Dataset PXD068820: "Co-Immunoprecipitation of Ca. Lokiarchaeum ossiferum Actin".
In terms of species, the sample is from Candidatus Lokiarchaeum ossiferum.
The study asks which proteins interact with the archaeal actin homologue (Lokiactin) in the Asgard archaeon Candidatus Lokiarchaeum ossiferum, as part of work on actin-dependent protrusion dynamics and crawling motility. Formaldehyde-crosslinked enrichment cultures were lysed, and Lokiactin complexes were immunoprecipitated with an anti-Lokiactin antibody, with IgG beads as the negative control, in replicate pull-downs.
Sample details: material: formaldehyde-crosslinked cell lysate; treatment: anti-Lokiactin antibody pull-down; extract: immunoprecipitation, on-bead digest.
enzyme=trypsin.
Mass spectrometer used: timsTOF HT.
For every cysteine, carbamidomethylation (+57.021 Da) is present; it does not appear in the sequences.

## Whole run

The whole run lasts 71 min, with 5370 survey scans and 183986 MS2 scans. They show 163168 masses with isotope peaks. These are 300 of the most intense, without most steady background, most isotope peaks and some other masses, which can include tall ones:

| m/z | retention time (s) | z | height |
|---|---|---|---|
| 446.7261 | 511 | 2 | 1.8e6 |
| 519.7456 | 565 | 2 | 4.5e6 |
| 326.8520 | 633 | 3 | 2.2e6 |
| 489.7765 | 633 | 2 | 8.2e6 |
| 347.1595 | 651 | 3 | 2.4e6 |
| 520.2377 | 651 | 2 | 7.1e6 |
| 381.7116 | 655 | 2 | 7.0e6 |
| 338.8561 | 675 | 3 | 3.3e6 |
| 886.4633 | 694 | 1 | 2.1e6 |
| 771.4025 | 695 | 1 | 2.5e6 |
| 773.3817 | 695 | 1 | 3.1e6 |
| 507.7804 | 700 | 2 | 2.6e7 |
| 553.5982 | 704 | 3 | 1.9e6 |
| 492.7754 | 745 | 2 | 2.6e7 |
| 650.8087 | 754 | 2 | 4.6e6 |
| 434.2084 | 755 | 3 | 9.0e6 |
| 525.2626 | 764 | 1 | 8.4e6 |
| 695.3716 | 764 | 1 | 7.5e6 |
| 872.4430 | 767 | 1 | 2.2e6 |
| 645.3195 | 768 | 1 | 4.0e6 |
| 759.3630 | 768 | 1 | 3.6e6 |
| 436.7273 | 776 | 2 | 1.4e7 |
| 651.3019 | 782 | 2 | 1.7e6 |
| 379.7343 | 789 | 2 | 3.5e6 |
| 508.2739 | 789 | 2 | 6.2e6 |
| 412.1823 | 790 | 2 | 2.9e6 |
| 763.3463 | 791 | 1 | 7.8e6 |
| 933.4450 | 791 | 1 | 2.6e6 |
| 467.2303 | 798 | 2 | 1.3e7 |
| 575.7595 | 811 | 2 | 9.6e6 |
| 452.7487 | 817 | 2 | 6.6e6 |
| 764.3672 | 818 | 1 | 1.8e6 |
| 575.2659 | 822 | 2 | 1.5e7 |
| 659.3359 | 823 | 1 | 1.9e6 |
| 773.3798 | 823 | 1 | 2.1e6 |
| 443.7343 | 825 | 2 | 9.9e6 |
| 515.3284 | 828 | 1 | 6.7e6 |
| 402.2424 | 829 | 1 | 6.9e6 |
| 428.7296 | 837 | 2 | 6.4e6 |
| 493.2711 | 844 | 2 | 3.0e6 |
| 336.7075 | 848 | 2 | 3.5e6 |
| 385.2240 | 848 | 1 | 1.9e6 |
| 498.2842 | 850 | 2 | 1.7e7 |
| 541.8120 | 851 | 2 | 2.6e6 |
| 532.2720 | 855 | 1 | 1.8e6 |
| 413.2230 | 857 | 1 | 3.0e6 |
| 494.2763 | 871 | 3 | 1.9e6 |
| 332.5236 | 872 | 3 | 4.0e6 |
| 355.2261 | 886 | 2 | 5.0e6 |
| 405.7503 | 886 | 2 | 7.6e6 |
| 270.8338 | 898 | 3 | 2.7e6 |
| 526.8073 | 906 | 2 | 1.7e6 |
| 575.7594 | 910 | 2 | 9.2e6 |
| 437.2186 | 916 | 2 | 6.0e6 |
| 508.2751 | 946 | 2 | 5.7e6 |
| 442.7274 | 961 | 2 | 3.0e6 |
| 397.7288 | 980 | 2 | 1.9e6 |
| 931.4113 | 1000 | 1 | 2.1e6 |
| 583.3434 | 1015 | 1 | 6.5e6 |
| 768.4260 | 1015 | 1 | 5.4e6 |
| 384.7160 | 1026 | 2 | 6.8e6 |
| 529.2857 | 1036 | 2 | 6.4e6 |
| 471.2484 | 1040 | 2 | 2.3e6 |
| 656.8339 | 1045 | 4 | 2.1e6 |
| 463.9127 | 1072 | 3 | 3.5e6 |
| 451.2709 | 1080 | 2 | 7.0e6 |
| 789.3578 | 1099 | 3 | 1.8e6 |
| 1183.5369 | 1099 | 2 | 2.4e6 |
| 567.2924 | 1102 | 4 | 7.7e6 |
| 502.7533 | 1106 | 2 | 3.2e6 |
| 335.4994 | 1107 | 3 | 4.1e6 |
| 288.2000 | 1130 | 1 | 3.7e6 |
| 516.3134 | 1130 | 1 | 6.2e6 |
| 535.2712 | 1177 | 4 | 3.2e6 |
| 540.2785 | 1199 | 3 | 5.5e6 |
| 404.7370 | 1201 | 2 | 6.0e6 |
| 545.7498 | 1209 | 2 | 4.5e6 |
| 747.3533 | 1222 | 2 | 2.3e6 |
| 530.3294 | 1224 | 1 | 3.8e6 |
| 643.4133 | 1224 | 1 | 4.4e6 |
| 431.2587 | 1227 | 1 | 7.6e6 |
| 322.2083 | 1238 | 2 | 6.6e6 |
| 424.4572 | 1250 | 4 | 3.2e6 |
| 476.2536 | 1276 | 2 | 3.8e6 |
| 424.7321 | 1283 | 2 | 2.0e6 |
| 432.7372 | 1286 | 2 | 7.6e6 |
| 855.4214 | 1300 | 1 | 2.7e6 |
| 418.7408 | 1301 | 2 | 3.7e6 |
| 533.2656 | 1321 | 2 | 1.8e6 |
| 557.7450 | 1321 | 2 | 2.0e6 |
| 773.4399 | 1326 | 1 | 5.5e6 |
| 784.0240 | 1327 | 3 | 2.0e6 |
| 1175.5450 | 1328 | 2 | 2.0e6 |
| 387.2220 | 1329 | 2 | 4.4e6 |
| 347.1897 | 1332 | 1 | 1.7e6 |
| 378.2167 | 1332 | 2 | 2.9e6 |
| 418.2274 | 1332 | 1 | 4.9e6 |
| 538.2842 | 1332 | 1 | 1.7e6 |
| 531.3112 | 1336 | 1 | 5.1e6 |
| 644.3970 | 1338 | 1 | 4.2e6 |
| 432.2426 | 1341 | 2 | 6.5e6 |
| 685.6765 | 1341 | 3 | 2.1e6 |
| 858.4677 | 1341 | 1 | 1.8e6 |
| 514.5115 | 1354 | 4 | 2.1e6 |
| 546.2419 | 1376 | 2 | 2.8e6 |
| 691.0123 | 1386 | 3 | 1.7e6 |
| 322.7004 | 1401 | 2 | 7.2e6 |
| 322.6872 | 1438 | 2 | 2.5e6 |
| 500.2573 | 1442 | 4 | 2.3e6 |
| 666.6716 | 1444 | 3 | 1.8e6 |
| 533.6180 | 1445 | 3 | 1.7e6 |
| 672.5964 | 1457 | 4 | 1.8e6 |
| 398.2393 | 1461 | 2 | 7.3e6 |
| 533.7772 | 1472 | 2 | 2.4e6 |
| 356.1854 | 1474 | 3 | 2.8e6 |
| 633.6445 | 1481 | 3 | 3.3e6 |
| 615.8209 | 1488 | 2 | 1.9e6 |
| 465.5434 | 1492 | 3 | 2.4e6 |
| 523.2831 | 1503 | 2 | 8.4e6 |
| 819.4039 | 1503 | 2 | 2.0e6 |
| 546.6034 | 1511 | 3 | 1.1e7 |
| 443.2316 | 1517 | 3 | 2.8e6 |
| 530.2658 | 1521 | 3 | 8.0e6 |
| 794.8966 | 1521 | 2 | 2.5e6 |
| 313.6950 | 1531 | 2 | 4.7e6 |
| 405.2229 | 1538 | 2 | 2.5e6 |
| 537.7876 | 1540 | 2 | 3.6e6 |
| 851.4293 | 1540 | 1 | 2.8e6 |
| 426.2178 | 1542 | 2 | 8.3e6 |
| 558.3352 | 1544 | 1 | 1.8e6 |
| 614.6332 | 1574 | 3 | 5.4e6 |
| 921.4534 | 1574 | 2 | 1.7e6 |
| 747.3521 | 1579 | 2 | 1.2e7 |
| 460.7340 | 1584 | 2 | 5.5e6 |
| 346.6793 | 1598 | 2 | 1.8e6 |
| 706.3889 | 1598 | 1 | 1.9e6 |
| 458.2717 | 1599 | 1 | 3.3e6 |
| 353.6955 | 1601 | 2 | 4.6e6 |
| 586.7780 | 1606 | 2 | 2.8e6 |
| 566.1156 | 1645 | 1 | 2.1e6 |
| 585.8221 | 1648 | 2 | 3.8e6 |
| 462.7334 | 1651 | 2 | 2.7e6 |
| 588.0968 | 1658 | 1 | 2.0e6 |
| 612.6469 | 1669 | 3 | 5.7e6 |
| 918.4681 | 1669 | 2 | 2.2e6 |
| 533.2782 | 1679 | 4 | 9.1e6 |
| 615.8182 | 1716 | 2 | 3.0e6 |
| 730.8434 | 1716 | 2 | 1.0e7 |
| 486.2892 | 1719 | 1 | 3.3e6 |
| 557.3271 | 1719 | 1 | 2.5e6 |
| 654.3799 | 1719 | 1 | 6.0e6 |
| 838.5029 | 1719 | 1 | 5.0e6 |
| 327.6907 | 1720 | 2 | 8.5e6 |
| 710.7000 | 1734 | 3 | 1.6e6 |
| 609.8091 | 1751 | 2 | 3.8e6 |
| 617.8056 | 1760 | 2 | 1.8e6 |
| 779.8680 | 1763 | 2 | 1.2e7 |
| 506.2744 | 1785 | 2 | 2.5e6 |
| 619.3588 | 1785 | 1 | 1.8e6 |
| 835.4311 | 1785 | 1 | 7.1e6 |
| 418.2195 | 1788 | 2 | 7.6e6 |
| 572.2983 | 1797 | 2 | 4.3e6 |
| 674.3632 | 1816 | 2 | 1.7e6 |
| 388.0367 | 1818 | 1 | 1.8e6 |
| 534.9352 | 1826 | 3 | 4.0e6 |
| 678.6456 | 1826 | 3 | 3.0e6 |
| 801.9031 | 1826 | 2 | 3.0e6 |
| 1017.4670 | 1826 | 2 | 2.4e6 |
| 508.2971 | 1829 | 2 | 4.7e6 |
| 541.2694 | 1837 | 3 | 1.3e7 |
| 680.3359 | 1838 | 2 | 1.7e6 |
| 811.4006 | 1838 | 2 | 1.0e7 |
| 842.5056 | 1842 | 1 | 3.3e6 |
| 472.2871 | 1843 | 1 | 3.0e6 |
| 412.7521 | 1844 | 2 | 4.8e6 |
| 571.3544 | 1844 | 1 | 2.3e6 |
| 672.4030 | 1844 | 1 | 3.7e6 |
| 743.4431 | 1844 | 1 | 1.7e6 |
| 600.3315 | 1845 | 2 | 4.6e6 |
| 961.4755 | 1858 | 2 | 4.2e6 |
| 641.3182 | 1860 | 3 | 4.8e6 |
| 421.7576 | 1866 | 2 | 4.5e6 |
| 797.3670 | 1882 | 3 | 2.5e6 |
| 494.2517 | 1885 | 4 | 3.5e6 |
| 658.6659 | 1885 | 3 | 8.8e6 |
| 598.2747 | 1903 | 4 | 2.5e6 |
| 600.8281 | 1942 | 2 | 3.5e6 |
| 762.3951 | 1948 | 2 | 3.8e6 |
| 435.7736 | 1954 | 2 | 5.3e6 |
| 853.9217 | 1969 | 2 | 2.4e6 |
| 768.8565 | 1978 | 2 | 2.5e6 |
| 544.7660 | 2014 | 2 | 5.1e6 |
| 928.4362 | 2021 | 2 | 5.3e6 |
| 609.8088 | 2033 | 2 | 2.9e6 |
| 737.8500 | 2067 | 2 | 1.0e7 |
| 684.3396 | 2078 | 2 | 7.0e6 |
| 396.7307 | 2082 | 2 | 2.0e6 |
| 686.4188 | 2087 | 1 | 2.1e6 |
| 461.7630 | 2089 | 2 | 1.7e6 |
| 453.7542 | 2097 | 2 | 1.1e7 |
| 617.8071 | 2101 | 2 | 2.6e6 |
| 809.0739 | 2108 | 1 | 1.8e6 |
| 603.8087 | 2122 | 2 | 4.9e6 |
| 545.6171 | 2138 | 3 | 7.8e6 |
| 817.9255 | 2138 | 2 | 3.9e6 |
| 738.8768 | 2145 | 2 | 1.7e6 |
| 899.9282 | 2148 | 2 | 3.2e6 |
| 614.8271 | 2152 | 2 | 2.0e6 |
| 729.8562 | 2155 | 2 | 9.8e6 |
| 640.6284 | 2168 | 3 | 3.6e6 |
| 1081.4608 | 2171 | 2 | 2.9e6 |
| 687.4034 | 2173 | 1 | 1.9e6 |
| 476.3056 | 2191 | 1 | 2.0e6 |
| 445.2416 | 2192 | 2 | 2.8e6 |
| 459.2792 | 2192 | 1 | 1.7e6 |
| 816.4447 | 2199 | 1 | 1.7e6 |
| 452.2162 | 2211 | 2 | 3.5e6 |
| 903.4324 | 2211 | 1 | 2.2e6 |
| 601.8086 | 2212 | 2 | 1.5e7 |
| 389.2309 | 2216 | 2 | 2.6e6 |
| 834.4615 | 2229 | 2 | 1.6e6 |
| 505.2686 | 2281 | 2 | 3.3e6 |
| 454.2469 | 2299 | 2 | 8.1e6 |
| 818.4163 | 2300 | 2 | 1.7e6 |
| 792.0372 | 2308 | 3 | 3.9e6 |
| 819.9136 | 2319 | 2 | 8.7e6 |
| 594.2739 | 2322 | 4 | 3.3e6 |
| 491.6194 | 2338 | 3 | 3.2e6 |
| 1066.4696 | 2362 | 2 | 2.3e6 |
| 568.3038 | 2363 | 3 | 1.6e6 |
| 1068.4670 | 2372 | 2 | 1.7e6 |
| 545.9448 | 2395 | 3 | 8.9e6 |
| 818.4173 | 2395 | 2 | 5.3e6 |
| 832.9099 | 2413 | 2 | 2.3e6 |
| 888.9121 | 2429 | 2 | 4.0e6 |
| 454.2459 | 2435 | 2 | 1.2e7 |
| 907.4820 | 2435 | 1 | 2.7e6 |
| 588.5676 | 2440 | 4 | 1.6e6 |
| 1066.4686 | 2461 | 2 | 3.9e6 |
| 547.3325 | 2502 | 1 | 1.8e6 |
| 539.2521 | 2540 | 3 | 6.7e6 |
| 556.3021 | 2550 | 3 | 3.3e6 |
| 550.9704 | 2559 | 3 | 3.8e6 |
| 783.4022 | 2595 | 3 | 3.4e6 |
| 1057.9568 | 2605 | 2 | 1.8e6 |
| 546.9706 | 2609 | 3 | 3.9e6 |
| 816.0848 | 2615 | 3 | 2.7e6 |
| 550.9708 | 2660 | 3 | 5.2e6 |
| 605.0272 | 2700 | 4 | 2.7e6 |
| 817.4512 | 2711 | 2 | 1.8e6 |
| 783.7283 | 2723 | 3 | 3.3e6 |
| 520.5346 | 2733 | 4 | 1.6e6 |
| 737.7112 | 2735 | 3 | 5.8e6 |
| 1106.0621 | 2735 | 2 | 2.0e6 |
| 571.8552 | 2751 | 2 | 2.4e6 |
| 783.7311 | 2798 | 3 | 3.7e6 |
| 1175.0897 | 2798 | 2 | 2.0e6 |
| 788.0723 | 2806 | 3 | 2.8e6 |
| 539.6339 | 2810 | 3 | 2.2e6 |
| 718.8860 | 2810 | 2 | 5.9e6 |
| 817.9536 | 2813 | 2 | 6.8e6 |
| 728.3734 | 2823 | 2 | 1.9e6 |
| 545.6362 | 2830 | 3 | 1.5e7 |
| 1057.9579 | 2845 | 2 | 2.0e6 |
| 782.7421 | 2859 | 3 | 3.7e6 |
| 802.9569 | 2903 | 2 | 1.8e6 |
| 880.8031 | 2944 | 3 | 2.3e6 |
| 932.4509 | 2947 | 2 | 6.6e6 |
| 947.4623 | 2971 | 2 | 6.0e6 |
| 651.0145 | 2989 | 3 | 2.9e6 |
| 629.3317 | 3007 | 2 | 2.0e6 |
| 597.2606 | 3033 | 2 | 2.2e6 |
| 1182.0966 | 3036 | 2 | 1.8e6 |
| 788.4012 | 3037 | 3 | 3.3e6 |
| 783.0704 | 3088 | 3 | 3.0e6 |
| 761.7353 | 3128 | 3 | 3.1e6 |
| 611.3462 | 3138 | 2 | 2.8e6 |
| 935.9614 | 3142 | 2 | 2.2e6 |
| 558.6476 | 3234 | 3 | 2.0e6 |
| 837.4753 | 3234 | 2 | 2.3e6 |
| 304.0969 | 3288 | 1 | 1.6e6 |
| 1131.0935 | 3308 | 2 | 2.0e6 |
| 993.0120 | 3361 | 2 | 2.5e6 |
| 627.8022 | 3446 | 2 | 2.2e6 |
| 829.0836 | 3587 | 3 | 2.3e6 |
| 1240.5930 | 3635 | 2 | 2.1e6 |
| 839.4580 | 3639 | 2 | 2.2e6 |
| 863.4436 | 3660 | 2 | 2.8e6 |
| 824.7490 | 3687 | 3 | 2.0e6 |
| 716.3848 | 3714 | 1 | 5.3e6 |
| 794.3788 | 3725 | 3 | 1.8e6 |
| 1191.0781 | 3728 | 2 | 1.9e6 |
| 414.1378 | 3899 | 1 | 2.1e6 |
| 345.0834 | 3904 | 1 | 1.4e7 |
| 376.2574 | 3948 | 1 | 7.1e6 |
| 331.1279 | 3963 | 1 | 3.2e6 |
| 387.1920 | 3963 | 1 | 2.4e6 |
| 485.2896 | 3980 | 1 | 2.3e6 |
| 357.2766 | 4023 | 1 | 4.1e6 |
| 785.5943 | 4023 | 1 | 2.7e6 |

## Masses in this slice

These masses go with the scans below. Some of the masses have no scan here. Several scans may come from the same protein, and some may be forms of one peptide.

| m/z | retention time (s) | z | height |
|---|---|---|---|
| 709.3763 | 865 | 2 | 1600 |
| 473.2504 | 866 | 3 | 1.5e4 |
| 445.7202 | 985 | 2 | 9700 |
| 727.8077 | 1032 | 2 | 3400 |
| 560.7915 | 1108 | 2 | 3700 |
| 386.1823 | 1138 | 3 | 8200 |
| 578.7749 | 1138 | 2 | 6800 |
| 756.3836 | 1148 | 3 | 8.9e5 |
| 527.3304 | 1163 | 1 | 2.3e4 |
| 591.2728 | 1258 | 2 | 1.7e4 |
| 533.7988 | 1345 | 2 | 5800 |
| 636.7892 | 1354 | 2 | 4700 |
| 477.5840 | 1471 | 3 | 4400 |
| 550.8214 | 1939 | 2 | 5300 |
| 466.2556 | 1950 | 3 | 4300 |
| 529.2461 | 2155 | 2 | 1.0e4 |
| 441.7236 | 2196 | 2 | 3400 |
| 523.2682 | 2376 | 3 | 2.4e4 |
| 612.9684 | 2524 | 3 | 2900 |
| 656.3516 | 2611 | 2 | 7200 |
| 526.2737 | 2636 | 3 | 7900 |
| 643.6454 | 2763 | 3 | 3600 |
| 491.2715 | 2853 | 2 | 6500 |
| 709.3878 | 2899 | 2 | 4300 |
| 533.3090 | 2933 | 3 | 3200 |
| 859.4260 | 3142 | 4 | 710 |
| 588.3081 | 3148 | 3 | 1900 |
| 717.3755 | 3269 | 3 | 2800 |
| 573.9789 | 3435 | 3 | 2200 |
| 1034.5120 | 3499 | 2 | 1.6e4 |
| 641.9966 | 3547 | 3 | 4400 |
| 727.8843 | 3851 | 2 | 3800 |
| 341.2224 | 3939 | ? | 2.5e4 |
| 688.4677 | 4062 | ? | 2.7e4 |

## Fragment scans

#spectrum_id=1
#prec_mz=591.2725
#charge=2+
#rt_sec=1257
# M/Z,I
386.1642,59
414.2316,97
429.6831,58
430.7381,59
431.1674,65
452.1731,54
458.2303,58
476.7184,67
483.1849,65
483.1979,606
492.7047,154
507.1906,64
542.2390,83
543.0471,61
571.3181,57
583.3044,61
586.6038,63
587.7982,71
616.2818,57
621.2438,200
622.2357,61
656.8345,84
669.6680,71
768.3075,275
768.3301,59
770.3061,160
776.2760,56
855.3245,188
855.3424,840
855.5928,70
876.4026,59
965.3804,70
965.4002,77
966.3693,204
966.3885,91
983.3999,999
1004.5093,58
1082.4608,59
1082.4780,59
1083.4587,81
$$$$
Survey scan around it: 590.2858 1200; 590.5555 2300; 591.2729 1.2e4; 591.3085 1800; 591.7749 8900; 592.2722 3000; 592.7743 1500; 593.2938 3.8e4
Likeliest peptide: VVQSFNRGDC, very strong, 99%
Peak annotations:
507.1906: y4
621.2438: y5
768.3075: y6
855.3424: y7
983.3999: y8
1082.4608: y9
414.2316: b4
965.3804: y8-H2O
966.3693: y8-NH3
483.1979: y8-H2O^2

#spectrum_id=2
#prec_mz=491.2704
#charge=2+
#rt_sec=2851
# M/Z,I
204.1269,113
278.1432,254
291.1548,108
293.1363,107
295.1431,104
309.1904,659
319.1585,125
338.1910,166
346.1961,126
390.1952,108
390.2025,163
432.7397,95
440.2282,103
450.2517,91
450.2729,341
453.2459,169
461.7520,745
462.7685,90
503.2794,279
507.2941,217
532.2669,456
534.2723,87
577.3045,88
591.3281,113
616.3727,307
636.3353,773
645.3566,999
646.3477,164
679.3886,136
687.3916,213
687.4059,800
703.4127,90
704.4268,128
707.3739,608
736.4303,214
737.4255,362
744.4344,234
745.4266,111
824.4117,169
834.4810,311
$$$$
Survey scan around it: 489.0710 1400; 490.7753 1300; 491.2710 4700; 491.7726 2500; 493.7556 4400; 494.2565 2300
Likeliest peptide: FFAILADGK, very strong, 99%
Protein: MoaD/ThiS family protein (NEF87_001214, A0ABY6HQS6)
Peak annotations:
319.1585: y3
390.1952: y4
503.2794: y5
616.3727: y6
687.4059: y7
834.4810: y8
295.1431: b2
338.1910: a3

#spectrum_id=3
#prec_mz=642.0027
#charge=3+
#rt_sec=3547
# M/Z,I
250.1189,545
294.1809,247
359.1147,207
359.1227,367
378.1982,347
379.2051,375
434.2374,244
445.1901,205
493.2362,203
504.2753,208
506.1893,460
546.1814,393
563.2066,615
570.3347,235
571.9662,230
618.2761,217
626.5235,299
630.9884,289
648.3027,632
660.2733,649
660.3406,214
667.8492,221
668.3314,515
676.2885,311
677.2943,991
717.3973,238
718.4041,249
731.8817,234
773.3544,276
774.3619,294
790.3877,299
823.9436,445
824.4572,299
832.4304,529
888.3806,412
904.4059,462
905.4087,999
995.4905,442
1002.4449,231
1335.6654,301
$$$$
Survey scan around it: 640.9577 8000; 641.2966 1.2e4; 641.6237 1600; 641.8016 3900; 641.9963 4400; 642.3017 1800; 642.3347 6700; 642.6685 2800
Likeliest peptide: NYALKPEIYDFIYFK, very strong, 99%
Protein: DUF47 family protein (NEF87_004933, A0ABY6HZ17)
Peak annotations:
294.1809: y2
570.3347: y4
717.3973: y5
832.4304: y6
995.4905: y7
667.8492: y10^2
731.8817: y11^2
823.9436: y13^2
250.1189: a2
618.2761: internal-PEIYD

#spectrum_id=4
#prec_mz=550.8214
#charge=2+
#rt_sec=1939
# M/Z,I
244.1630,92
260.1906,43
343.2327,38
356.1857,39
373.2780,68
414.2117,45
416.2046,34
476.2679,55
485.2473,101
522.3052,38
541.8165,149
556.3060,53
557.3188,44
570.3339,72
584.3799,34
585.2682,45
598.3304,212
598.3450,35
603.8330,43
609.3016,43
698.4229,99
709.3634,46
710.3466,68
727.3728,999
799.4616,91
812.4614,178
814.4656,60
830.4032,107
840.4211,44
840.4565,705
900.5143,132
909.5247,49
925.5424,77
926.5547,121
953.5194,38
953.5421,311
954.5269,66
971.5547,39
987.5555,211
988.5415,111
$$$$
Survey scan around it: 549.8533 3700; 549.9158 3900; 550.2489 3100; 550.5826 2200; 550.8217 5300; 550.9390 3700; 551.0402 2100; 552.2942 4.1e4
Likeliest peptide: ISTTNLQVPK, very strong, 98%
Protein: NACHT domain-containing protein (NEF87_004914, A0ABY6I1R2)
Peak annotations:
244.1630: y2
343.2327: y3
584.3799: y5
698.4229: y6
799.4616: y7
900.5143: y8
987.5555: y9
954.5269: b9
840.4565: b8-NH3
541.8165: p-H2O^2

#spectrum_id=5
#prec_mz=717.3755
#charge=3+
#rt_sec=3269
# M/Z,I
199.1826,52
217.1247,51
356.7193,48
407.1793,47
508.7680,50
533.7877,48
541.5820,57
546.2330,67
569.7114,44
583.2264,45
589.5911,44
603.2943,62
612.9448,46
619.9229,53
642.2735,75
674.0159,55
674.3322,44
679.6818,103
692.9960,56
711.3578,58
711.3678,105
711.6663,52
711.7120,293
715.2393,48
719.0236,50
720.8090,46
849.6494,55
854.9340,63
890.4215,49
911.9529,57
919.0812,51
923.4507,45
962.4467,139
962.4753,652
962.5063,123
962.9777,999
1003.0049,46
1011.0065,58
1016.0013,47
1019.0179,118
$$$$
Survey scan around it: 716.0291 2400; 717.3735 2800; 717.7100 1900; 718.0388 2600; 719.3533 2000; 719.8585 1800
Likeliest peptide: ILTDIRPLFQDNFDESVK, weak, 60%
Protein: Uncharacterized protein (NEF87_000207, A0ABY6HK71), if the peptide is right
Peak annotations:
911.9529: y15^2
962.4753: y16^2
1019.0179: y17^2
679.6818: y17^3
356.7193: b6^2
199.1826: a2
711.3678: p-H2O^3
711.7120: p-NH3^3
962.9777: y16^2 iso1

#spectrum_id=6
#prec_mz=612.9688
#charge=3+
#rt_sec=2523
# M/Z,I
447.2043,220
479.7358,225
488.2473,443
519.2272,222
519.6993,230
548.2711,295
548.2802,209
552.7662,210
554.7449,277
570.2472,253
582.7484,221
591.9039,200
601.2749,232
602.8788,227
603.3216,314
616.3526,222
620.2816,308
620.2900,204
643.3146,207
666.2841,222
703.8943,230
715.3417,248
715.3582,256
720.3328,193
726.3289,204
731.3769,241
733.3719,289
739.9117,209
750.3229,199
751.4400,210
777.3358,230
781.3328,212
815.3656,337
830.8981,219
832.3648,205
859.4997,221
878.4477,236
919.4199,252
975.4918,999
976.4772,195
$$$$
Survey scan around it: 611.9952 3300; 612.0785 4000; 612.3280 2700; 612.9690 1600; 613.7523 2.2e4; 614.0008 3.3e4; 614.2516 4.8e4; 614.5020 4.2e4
Likeliest peptide: FAHYTIEPFDNNQIK, very strong, 99%
Protein: NACHT domain-containing protein (NEF87_004914, A0ABY6I1R2)
Peak annotations:
616.3526: y5
731.3769: y6
878.4477: y7
975.4918: y8
488.2473: y8^2
552.7662: y9^2
519.2272: b4
620.2816: b5
733.3719: b6
479.7358: y8-NH3^2
715.3582: b6-H2O

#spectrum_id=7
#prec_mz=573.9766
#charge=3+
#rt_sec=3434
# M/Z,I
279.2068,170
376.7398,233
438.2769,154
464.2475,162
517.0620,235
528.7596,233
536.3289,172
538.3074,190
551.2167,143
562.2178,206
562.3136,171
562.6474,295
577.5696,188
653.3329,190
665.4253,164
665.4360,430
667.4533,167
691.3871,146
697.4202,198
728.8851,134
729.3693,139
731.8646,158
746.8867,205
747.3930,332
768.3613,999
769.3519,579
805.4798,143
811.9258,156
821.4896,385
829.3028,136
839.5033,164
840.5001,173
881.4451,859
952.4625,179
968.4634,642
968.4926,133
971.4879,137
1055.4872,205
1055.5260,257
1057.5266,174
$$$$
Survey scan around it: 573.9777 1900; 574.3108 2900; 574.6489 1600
Likeliest peptide: VKPLNISSLDDMFLK, strong, 90%
Protein: HTH asnC-type domain-containing protein (NEF87_003972, A0ABY6HVY7)
Peak annotations:
538.3074: y4
653.3329: y5
768.3613: y6
881.4451: y7
968.4634: y8
1055.5260: y9
746.8867: y13^2
665.4360: b6
376.7398: b7^2
839.5033: b8
821.4896: b8-H2O
747.3930: y13^2 iso1
840.5001: b8 iso1

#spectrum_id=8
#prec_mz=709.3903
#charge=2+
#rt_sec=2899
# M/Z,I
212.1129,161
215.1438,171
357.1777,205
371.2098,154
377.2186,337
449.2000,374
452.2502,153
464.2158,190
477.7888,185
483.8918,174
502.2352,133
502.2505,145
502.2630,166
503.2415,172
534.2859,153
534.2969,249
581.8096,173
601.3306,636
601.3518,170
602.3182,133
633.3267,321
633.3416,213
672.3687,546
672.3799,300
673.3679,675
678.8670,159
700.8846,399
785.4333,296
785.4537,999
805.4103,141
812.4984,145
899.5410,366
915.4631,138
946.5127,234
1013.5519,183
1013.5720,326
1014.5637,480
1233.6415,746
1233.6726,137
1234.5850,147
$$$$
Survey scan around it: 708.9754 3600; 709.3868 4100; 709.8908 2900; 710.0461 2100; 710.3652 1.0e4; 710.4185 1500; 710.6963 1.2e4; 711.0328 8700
Likeliest peptide: AIGYDLLAVNPSGK, strong, 90%
Protein: PD(D/E)XK endonuclease domain-containing protein (NEF87_002783, A0ABY6HSL3)
Peak annotations:
502.2630: y5
601.3306: y6
672.3687: y7
785.4537: y8
1013.5720: y10
1233.6415: y12
633.3267: b6
502.2352: b5-H2O
700.8846: p-NH3^2

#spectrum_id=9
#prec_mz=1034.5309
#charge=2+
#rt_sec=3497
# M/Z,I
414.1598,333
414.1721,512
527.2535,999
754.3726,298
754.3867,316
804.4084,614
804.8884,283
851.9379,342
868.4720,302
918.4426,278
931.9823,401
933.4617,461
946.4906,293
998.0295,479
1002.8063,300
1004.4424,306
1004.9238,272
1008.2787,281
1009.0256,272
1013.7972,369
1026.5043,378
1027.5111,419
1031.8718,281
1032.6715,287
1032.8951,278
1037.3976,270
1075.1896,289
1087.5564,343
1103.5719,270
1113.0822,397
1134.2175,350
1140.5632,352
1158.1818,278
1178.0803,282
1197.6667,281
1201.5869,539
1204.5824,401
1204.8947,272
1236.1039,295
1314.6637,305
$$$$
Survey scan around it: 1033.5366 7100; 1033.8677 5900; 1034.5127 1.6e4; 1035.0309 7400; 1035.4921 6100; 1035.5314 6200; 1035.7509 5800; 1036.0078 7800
Likeliest peptide: NNNAIVQLNPLNMALEDGK, strong, 90%
Protein: Serine/threonine-protein kinase PknD (NEF87_002802, A0ABY6HSM2)
Peak annotations:
1087.5564: y10
1201.5869: y11
1314.6637: y12
414.1721: b4
527.2535: b5
754.3867: b7

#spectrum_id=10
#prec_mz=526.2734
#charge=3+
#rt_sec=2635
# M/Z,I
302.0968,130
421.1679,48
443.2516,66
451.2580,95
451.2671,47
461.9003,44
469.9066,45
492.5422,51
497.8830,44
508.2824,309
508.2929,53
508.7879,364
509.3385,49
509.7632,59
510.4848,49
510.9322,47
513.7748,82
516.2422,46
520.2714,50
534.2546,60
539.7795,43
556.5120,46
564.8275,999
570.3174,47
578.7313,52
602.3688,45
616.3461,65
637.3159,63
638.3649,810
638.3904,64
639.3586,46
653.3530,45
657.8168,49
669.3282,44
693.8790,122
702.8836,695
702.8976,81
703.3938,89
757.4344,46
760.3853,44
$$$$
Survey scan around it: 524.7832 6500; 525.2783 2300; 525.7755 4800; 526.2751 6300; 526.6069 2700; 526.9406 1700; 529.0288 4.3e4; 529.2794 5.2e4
Likeliest peptide: GDEFINQITDIRR, very strong, 99%
Protein: DUF47 family protein (NEF87_004933, A0ABY6HZ17)
Peak annotations:
451.2671: y7^2
508.2824: y8^2
564.8275: y9^2
638.3649: y10^2
702.8836: y11^2
760.3853: y12^2
302.0968: b3
693.8790: y11-H2O^2
520.2714: p-H2O^3
443.2516: internal-ITDI
508.7879: y8^2 iso1

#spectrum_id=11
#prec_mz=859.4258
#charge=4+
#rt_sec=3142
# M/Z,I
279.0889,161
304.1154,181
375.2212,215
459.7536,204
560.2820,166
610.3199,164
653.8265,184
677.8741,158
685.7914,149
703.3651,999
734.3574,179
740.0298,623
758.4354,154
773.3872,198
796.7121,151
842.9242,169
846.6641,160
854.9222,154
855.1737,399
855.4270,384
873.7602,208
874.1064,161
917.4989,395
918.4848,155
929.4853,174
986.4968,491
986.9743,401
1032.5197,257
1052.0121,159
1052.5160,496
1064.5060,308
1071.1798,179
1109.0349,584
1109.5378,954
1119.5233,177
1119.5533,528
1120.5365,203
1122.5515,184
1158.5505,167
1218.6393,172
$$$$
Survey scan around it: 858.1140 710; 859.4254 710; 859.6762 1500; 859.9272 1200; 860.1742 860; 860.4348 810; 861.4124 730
Likeliest peptide: VKPTISSDYILHPQDYNMNVSDTLNDVVEK, strong, 90%
Protein: Serine/threonine-protein kinase PknD (NEF87_002802, A0ABY6HSM2)
Peak annotations:
375.2212: y3
703.3651: y6
917.4989: y8
1032.5197: y9
1119.5533: y10
560.2820: y10^2
1218.6393: y11
677.8741: b12^2
929.4853: b16^2
986.4968: b17^2
1052.0121: b18^2
1109.0349: b19^2
1158.5505: b20^2
873.7602: b23^3
854.9222: p-H2O^4
855.1737: p-NH3^4
304.1154: internal-SDT
855.4270: p-NH3^4 iso1
1109.5378: b19^2 iso1

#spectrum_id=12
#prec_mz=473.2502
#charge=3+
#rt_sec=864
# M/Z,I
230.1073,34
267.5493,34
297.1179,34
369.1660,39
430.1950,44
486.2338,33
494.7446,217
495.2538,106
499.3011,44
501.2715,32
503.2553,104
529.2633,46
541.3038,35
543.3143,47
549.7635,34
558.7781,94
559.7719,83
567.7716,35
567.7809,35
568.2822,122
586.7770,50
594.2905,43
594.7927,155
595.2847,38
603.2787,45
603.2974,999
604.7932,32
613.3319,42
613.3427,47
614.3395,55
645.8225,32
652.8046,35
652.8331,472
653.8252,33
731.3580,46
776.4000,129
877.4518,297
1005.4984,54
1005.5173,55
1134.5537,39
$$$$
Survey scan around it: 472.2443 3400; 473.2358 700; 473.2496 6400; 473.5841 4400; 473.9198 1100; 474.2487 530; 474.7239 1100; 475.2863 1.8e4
Likeliest peptide: IVAEQTYNSHKK, very strong, 99%
Protein: PD(D/E)XK endonuclease domain-containing protein (NEF87_002783, A0ABY6HSL3)
Peak annotations:
499.3011: y4
613.3427: y5
776.4000: y6
877.4518: y7
1005.5173: y8
503.2553: y8^2
1134.5537: y9
567.7809: y9^2
603.2974: y10^2
652.8331: y11^2
541.3038: b5
494.7446: y8-NH3^2
558.7781: y9-H2O^2
594.2905: y10-H2O^2
594.7927: y10-NH3^2
430.1950: internal-AEQT

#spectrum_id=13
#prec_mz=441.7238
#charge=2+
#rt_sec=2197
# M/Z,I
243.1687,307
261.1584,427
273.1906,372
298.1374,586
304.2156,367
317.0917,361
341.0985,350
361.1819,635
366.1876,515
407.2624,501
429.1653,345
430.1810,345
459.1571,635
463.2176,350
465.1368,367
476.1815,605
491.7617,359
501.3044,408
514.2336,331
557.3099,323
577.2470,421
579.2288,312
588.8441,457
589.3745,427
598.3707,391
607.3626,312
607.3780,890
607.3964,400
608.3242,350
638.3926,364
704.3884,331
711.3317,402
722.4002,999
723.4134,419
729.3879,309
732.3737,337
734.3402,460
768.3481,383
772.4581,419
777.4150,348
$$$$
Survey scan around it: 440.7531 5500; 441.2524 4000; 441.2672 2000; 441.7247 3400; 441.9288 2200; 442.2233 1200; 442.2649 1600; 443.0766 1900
Likeliest peptide: CDSLFLK, very weak, 25%
Protein: N-acetyltransferase domain-containing protein (NEF87_002630, A0ABY6HS57), if the peptide is right
Peak annotations:
407.2624: y3
607.3780: y5
722.4002: y6
476.1815: b4
243.1687: y2-NH3
589.3745: y5-H2O
704.3884: y6-H2O
463.2176: internal-DSLF

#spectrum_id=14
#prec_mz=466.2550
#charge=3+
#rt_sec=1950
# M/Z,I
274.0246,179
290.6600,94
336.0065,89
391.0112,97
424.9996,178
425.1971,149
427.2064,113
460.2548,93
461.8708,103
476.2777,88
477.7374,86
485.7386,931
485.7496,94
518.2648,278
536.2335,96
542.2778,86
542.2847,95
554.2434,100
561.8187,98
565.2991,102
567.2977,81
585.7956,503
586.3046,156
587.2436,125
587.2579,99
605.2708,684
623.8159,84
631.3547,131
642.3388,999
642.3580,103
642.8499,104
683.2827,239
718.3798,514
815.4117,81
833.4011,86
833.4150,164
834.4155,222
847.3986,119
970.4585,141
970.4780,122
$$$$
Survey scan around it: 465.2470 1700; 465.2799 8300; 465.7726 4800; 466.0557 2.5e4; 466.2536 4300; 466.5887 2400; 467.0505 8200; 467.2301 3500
Likeliest peptide: ILSIHDSITQNR, very strong, 99%
Protein: Inositol 2-dehydrogenase/D-chiro-inositol 3-dehydrogenase (NEF87_004349, A0ABY6HZR2)
Peak annotations:
518.2648: y4
631.3547: y5
718.3798: y6
833.4150: y7
970.4780: y8
485.7386: y8^2
542.2778: y9^2
585.7956: y10^2
642.3388: y11^2
815.4117: y7-H2O
460.2548: p-H2O^3

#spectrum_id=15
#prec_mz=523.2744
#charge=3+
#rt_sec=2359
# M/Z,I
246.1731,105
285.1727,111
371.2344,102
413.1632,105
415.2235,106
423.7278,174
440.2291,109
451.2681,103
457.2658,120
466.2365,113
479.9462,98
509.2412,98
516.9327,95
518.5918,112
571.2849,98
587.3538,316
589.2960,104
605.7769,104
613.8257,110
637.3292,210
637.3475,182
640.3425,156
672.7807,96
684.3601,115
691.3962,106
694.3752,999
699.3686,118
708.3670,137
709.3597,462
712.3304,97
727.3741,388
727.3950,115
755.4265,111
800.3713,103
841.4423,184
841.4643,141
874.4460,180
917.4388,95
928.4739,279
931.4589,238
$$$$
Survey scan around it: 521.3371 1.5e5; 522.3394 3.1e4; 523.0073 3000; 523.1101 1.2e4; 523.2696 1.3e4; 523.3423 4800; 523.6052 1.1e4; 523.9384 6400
Likeliest peptide: IERGPSSFGLDYVK, strong, 90%
Protein: N-acetyltransferase domain-containing protein (NEF87_002630, A0ABY6HS57)
Peak annotations:
637.3475: y5
694.3752: y6
841.4423: y7
928.4739: y8
640.3425: b6
727.3741: b7
874.4460: b8
931.4589: b9
466.2365: b9^2
709.3597: b7-H2O
571.2849: b11-H2O^2
371.2344: a3
589.2960: internal-PSSFGL

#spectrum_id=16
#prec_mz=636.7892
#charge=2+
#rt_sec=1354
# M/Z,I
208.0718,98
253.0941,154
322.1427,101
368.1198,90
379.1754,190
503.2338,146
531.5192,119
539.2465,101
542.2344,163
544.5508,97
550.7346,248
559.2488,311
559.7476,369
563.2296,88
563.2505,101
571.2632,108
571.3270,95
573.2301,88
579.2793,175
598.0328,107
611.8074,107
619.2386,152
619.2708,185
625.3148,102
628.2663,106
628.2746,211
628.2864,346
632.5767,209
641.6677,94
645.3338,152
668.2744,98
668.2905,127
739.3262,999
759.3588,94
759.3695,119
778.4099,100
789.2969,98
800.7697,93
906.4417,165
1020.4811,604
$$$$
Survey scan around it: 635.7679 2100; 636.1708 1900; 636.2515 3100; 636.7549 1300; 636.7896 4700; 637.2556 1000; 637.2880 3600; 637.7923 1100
Likeliest peptide: DHNFNDQLNR, very strong, 99%
Protein: NACHT domain-containing protein (NEF87_004914, A0ABY6I1R2)
Peak annotations:
645.3338: y5
759.3695: y6
906.4417: y7
1020.4811: y8
579.2793: y9^2
253.0941: b2
628.2746: p-NH3^2

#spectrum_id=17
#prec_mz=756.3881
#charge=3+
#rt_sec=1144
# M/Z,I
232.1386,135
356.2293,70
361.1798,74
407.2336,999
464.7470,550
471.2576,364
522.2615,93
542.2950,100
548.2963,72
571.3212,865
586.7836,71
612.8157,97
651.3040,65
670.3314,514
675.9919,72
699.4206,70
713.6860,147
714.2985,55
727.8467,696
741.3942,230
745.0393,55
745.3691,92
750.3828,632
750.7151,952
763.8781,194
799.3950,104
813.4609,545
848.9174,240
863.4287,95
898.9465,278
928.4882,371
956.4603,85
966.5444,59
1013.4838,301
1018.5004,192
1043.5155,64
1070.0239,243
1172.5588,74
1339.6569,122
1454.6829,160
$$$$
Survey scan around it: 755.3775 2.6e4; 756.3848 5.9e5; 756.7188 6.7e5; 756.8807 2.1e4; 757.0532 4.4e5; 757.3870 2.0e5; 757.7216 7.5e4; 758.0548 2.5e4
Likeliest peptide: no reliable match

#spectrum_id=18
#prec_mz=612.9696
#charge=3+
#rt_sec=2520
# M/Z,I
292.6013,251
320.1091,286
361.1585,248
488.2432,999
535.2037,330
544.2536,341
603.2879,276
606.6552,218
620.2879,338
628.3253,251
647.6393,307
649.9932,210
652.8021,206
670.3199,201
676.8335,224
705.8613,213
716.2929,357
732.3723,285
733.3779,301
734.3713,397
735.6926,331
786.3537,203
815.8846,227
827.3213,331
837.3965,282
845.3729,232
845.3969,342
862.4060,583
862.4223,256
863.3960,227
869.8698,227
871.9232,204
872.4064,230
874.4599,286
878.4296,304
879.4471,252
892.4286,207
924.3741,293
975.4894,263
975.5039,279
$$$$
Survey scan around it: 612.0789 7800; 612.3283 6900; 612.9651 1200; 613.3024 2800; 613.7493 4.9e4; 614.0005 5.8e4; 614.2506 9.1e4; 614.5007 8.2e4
The same precursor as scan 6 and at about the same time. Shared peaks include that scan's b5, b6, y7, y8 and y8^2.
Likeliest peptide: FAHYTIEPFDNNQIK, strong, 90%
Protein: NACHT domain-containing protein (NEF87_004914, A0ABY6I1R2)
Peak annotations:
878.4296: y7
975.4894: y8
488.2432: y8^2
620.2879: b5
733.3779: b6
862.4060: b7
544.2536: y9-NH3^2
732.3723: y12-H2O^2
837.3965: b14-NH3^2

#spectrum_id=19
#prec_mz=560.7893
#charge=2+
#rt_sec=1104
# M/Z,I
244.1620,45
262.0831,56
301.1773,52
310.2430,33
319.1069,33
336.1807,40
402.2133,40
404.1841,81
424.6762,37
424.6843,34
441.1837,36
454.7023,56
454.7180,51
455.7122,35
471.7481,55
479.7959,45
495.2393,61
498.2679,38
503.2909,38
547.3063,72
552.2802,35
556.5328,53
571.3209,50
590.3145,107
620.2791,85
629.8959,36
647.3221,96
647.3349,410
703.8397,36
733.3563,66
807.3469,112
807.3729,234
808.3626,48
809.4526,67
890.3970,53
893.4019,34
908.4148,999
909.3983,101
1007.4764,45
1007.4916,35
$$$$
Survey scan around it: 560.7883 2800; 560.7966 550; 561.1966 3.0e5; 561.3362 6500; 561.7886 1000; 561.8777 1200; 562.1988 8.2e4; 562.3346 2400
Likeliest peptide: LVTCGSTTGPK, very strong, 99%
Protein: Acryloyl-coenzyme A reductase (NEF87_000328, A0ABY6HL51)
Peak annotations:
244.1620: y2
503.2909: y5
590.3145: y6
647.3349: y7
807.3729: y8
404.1841: y8^2
908.4148: y9
454.7180: y9^2
1007.4764: y10
890.3970: y9-H2O
495.2393: y10-H2O^2
552.2802: p-NH3^2
319.1069: internal-TCG

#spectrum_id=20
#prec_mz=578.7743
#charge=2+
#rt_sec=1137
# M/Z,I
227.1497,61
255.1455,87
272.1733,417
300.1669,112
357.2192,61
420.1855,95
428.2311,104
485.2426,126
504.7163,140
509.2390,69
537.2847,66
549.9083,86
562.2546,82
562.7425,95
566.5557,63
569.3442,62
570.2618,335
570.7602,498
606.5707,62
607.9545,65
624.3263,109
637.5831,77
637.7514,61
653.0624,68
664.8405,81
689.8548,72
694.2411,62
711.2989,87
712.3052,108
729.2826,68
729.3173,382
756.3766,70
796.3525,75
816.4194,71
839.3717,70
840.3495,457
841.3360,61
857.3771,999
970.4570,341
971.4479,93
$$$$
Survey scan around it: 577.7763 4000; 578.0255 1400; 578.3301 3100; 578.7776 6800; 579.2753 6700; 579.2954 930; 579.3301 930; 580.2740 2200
Likeliest peptide: WLQEDSNHK, very strong, 99%
Protein: PD(D/E)XK endonuclease domain-containing protein (NEF87_002783, A0ABY6HSL3)
Peak annotations:
485.2426: y4
729.3173: y6
857.3771: y7
970.4570: y8
300.1669: b2
428.2311: b3
711.2989: y6-H2O
839.3717: y7-H2O
840.3495: y7-NH3
420.1855: y7-H2O^2
272.1733: a2
570.2618: p-NH3^2

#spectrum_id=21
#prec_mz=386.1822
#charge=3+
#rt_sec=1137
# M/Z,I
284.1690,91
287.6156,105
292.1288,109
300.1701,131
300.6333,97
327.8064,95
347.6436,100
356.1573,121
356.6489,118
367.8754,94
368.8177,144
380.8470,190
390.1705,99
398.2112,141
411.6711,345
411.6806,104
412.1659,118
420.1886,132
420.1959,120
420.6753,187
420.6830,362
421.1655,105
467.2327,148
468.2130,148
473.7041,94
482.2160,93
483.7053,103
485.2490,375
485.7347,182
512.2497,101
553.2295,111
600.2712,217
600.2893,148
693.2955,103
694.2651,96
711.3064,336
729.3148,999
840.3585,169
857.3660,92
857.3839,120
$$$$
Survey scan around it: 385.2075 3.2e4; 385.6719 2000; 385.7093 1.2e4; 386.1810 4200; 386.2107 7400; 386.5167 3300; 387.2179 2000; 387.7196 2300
The same neutral mass as scan 20, in a different charge state and at about the same time. Recurring here: scan 20's b2, y4, y6 and y7.
Likeliest peptide: WLQEDSNHK, very strong, 99%
Protein: PD(D/E)XK endonuclease domain-containing protein (NEF87_002783, A0ABY6HSL3)
Peak annotations:
284.1690: y2
398.2112: y3
485.2490: y4
600.2712: y5
729.3148: y6
857.3660: y7
485.7347: y8^2
300.1701: b2
467.2327: y4-H2O
468.2130: y4-NH3
292.1288: y5-NH3^2
711.3064: y6-H2O
356.1573: y6-H2O^2
356.6489: y6-NH3^2
840.3585: y7-NH3
420.1886: y7-H2O^2
420.6753: y7-NH3^2

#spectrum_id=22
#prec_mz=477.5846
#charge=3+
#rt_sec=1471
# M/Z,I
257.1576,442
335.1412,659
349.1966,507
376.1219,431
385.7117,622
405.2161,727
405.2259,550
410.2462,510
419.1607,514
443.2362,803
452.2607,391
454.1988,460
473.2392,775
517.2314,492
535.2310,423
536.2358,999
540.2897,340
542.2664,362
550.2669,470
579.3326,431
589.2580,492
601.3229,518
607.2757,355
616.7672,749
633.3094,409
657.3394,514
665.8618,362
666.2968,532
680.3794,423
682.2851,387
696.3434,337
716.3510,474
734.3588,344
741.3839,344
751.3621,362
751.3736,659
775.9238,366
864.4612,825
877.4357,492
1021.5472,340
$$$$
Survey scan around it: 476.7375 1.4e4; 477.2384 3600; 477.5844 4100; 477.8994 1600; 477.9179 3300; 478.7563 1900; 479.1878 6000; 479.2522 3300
Likeliest peptide: TQSHIIQSNFQK, strong, 90%
Protein: NACHT domain-containing protein (NEF87_004914, A0ABY6I1R2)
Peak annotations:
751.3736: y6
864.4612: y7
601.3229: y10^2
454.1988: b4
680.3794: b6
405.2161: y3-NH3
734.3588: y6-NH3
550.2669: b5-NH3
877.4357: b8-H2O

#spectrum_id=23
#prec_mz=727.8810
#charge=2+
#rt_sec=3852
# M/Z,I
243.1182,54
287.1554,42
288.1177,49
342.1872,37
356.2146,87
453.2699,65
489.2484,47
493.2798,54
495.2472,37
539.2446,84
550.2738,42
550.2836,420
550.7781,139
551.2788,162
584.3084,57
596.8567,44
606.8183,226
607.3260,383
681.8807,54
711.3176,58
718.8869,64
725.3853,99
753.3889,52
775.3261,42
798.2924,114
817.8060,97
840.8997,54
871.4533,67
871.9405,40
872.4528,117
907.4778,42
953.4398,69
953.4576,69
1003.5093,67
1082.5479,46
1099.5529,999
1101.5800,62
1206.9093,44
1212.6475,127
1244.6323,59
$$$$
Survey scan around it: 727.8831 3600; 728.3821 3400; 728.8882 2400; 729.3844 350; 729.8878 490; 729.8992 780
Likeliest peptide: IEIPMFFTSIEK, strong, 90%
Protein: GTP-binding protein (NEF87_004663, A0ABY6HYA9)
Peak annotations:
871.4533: y7
1099.5529: y9
550.2738: y9^2
1212.6475: y10
606.8183: y10^2
356.2146: b3
453.2699: b4
584.3084: b5
718.8869: p-H2O^2
489.2484: internal-IPMF
711.3176: internal-PMFFTS

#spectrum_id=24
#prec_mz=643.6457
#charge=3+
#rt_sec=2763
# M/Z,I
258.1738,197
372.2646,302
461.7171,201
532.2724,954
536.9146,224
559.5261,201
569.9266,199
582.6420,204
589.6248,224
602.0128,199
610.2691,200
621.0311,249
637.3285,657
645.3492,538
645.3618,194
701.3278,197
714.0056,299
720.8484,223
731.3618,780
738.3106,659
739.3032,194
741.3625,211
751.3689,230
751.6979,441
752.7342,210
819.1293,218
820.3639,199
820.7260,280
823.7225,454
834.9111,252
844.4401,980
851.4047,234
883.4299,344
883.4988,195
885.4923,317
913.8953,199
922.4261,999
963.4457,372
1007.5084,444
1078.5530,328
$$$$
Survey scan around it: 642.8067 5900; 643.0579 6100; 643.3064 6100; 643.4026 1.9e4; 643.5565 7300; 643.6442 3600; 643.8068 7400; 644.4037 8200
Likeliest peptide: YPDSFQLAYLEDDPKK, very strong, 99%
Protein: N-acetyltransferase domain-containing protein (NEF87_002630, A0ABY6HS57)
Peak annotations:
372.2646: y3
731.3618: y6
844.4401: y7
1007.5084: y8
1078.5530: y9
834.9111: y14^2
883.4299: y15^2
738.3106: b6
851.4047: b7
922.4261: b8

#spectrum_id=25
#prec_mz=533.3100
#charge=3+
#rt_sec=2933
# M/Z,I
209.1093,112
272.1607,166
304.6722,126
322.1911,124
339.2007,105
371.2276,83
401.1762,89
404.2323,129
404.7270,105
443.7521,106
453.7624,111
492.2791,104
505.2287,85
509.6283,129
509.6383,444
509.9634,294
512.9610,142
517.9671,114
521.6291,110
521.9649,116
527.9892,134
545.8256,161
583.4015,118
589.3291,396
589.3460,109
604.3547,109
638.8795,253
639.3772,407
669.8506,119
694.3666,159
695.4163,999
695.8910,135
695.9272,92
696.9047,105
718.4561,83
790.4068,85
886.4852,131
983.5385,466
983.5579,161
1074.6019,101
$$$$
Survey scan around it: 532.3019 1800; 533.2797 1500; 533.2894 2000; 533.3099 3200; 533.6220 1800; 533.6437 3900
Likeliest peptide: AHLVSLAVLSEFRR, very strong, 99%
Protein: N-acetyltransferase domain-containing protein (NEF87_002630, A0ABY6HS57)
Peak annotations:
694.3666: y5
404.2323: y6^2
453.7624: y7^2
545.8256: y9^2
589.3460: y10^2
638.8795: y11^2
695.4163: y12^2
509.6383: y13^3
209.1093: b2
322.1911: b3
589.3291: y4-H2O
272.1607: internal-SLA

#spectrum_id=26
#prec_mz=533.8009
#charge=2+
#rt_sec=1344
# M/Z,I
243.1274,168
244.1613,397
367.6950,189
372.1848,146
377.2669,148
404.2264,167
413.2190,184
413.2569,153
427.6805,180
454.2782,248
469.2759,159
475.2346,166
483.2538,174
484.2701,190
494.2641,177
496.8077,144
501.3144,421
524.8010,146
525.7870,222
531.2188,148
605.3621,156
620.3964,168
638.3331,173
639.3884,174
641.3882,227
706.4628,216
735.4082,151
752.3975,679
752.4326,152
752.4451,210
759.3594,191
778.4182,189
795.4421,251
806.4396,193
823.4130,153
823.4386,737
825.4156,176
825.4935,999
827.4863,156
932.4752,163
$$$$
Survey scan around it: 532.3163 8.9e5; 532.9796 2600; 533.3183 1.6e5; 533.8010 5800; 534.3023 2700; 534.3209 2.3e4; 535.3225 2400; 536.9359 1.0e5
Likeliest peptide: VSQNLAHIGK, weak, 55%
Protein: NAD(P)H-quinone oxidoreductase subunit H, chloroplastic (NEF87_003728, A0ABY6HV95), if the peptide is right
Peak annotations:
454.2782: y4
752.4451: y7
484.2701: y9^2
735.4082: y7-NH3
524.8010: p-H2O^2

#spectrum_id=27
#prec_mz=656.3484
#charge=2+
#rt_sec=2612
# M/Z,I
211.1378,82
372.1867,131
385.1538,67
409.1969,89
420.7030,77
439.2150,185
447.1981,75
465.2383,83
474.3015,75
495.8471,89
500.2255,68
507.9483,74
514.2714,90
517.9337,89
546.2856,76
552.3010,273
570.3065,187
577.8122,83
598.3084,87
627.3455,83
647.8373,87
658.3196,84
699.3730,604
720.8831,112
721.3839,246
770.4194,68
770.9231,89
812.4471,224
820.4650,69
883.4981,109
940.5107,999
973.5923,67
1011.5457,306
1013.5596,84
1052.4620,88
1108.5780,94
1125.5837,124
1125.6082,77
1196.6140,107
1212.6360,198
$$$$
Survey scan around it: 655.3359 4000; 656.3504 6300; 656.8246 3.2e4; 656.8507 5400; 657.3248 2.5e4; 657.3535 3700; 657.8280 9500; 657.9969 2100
Likeliest peptide: VSNAGAIFLYEK, very strong, 99%
Protein: N-acetyltransferase domain-containing protein (NEF87_002630, A0ABY6HS57)
Peak annotations:
439.2150: y3
552.3010: y4
699.3730: y5
812.4471: y6
883.4981: y7
940.5107: y8
1011.5457: y9
1125.5837: y10
1212.6360: y11
372.1867: b4
1108.5780: y10-NH3
598.3084: y11-NH3^2
647.8373: p-NH3^2

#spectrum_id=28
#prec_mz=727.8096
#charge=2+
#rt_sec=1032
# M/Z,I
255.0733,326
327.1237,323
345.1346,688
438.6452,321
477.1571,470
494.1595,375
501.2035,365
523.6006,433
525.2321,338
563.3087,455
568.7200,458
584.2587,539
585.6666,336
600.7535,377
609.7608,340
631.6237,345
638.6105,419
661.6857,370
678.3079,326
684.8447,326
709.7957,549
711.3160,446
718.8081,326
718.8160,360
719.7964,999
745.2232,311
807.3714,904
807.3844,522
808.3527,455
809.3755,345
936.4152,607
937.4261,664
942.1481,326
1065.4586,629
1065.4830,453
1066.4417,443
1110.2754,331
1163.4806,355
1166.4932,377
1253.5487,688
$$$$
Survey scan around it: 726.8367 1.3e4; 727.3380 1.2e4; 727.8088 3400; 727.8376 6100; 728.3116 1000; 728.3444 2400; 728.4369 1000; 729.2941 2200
Likeliest peptide: SNSTEEEDSESIK, very strong, 99%
Protein: SIR2-like domain-containing protein (NEF87_004493, A0ABY6HXF0)
Peak annotations:
563.3087: y5
807.3714: y7
936.4152: y8
1065.4586: y9
1166.4932: y10
1253.5487: y11
501.2035: b5-H2O
718.8081: p-H2O^2
937.4261: y8 iso1

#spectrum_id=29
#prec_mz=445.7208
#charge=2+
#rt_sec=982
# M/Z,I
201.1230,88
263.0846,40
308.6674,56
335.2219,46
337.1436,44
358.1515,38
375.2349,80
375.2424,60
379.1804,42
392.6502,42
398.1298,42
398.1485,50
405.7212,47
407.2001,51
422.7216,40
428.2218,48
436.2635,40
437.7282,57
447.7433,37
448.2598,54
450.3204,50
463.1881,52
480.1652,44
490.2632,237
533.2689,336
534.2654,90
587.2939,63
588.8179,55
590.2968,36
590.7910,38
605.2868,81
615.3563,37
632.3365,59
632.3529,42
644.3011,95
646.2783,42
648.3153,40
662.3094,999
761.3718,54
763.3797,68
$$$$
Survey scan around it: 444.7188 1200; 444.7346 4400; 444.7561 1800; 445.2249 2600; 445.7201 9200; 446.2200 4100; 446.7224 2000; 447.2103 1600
Likeliest peptide: EVGDDVTR, strong, 90%
Protein: Acryloyl-coenzyme A reductase (NEF87_000328, A0ABY6HL51)
Peak annotations:
375.2349: y3
490.2632: y4
605.2868: y5
662.3094: y6
761.3718: y7
644.3011: y6-H2O
201.1230: a2

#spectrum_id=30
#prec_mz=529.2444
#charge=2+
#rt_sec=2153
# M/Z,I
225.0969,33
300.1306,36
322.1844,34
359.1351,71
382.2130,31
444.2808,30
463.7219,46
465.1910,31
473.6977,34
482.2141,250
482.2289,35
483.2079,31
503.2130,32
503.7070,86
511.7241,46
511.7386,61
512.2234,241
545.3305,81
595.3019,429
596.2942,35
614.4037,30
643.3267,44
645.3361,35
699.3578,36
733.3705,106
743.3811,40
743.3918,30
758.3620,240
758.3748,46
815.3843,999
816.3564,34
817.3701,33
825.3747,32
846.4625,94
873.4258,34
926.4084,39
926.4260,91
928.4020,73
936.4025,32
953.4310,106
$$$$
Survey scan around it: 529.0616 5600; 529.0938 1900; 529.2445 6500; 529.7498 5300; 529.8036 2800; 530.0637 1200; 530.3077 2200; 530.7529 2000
Likeliest peptide: NQGYLCFR, very strong, 99%
Protein: N-acetyltransferase domain-containing protein (NEF87_002630, A0ABY6HS57)
Peak annotations:
322.1844: y2
482.2141: y3
595.3019: y4
758.3620: y5
815.3843: y6
300.1306: b3
465.1910: y3-NH3
926.4260: y7-NH3
463.7219: y7-NH3^2
225.0969: b2-H2O

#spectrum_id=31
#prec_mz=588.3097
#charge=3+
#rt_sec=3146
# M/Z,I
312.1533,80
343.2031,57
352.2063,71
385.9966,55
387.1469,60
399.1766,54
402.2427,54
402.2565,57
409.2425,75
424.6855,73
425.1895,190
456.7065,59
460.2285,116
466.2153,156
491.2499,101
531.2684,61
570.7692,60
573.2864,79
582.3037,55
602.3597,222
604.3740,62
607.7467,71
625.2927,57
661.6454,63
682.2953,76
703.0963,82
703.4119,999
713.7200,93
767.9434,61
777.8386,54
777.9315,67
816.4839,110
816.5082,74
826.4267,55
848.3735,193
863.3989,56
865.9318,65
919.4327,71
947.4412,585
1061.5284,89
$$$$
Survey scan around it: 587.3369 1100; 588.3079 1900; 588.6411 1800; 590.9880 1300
Likeliest peptide: SFFHNTNVITSLINR, strong, 90%
Protein: NACHT domain-containing protein (NEF87_004914, A0ABY6I1R2)
Peak annotations:
402.2427: y3
602.3597: y5
703.4119: y6
352.2063: y6^2
816.4839: y7
848.3735: b7
424.6855: b7^2
947.4412: b8
343.2031: y6-H2O^2
919.4327: a8
582.3037: p-H2O^3
399.1766: internal-FHN

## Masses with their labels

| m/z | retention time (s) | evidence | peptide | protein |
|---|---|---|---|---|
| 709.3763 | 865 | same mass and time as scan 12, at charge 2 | IVAEQTYNSHKK | PD(D/E)XK endonuclease domain-containing protein (A0ABY6HSL3) |
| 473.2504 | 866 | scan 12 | IVAEQTYNSHKK | PD(D/E)XK endonuclease domain-containing protein (A0ABY6HSL3) |
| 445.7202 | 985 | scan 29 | EVGDDVTR | Acryloyl-coenzyme A reductase (A0ABY6HL51) |
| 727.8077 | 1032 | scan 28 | SNSTEEEDSESIK | SIR2-like domain-containing protein (A0ABY6HXF0) |
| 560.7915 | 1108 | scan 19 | LVTCGSTTGPK | Acryloyl-coenzyme A reductase (A0ABY6HL51) |
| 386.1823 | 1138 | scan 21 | WLQEDSNHK | PD(D/E)XK endonuclease domain-containing protein (A0ABY6HSL3) |
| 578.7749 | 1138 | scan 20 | WLQEDSNHK | PD(D/E)XK endonuclease domain-containing protein (A0ABY6HSL3) |
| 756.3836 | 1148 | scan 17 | unassigned | - |
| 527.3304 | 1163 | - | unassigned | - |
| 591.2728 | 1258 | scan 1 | VVQSFNRGDC | - |
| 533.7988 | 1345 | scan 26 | VSQNLAHIGK (uncertain) | NAD(P)H-quinone oxidoreductase subunit H, chloroplastic (A0ABY6HV95), if the peptide is right |
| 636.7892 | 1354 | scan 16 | DHNFNDQLNR | NACHT domain-containing protein (A0ABY6I1R2) |
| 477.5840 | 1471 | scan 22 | TQSHIIQSNFQK | NACHT domain-containing protein (A0ABY6I1R2) |
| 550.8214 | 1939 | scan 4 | ISTTNLQVPK | NACHT domain-containing protein (A0ABY6I1R2) |
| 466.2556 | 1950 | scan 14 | ILSIHDSITQNR | Inositol 2-dehydrogenase/D-chiro-inositol 3-dehydrogenase (A0ABY6HZR2) |
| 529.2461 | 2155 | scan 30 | NQGYLCFR | N-acetyltransferase domain-containing protein (A0ABY6HS57) |
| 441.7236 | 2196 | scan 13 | CDSLFLK (only a guess) | N-acetyltransferase domain-containing protein (A0ABY6HS57), if the peptide is right |
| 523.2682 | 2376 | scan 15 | IERGPSSFGLDYVK | N-acetyltransferase domain-containing protein (A0ABY6HS57) |
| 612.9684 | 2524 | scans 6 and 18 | FAHYTIEPFDNNQIK | NACHT domain-containing protein (A0ABY6I1R2) |
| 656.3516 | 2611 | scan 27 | VSNAGAIFLYEK | N-acetyltransferase domain-containing protein (A0ABY6HS57) |
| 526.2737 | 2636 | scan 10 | GDEFINQITDIRR | DUF47 family protein (A0ABY6HZ17) |
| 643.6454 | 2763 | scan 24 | YPDSFQLAYLEDDPKK | N-acetyltransferase domain-containing protein (A0ABY6HS57) |
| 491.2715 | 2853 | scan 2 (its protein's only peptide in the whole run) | FFAILADGK | MoaD/ThiS family protein (A0ABY6HQS6) (rests on one peptide) |
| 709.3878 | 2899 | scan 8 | AIGYDLLAVNPSGK | PD(D/E)XK endonuclease domain-containing protein (A0ABY6HSL3) |
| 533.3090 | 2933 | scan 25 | AHLVSLAVLSEFRR | N-acetyltransferase domain-containing protein (A0ABY6HS57) |
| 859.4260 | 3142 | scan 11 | VKPTISSDYILHPQDYNMNVSDTLNDVVEK | Serine/threonine-protein kinase PknD (A0ABY6HSM2) |
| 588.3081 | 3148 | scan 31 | SFFHNTNVITSLINR | NACHT domain-containing protein (A0ABY6I1R2) |
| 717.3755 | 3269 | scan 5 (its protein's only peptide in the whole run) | ILTDIRPLFQDNFDESVK (uncertain) | Uncharacterized protein (A0ABY6HK71), if the peptide is right (rests on one peptide) |
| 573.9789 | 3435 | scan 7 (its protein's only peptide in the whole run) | VKPLNISSLDDMFLK | HTH asnC-type domain-containing protein (A0ABY6HVY7) (rests on one peptide) |
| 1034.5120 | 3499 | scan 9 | NNNAIVQLNPLNMALEDGK | Serine/threonine-protein kinase PknD (A0ABY6HSM2) |
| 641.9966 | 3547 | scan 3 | NYALKPEIYDFIYFK | DUF47 family protein (A0ABY6HZ17) |
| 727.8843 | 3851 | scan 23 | IEIPMFFTSIEK | GTP-binding protein (A0ABY6HYA9) |
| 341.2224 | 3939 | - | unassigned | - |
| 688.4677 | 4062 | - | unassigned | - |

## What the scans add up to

- Scans 3 and 10: 2 peptides of DUF47 family protein (NEF87_004933, A0ABY6HZ17). These scans cover residues 145-157 and 170-184 of its 213 residues.
- Scans 4, 6, 16, 18, 22 and 31: 5 peptides of NACHT domain-containing protein (NEF87_004914, A0ABY6I1R2). These scans cover residues 42-51, 81-95, 180-191, 437-451 and 986-995 of its 1023 residues.
- Scans 8, 12, 20 and 21: 3 peptides of PD(D/E)XK endonuclease domain-containing protein (NEF87_002783, A0ABY6HSL3). These scans cover residues 33-46 and 100-120 of its 154 residues.
- Scans 9 and 11: 2 peptides of Serine/threonine-protein kinase PknD (NEF87_002802, A0ABY6HSM2). These scans cover residues 247-276 and 325-343 of its 447 residues.
- Scans 15, 24, 25, 27 and 30: 5 peptides of N-acetyltransferase domain-containing protein (NEF87_002630, A0ABY6HS57). These scans cover residues 46-61, 70-83, 85-98, 127-138 and 191-198 of its 247 residues. Scan 13 may belong here too.
- Scans 19 and 29: 2 peptides of Acryloyl-coenzyme A reductase (NEF87_000328, A0ABY6HL51). These scans cover residues 71-78 and 263-273 of its 344 residues.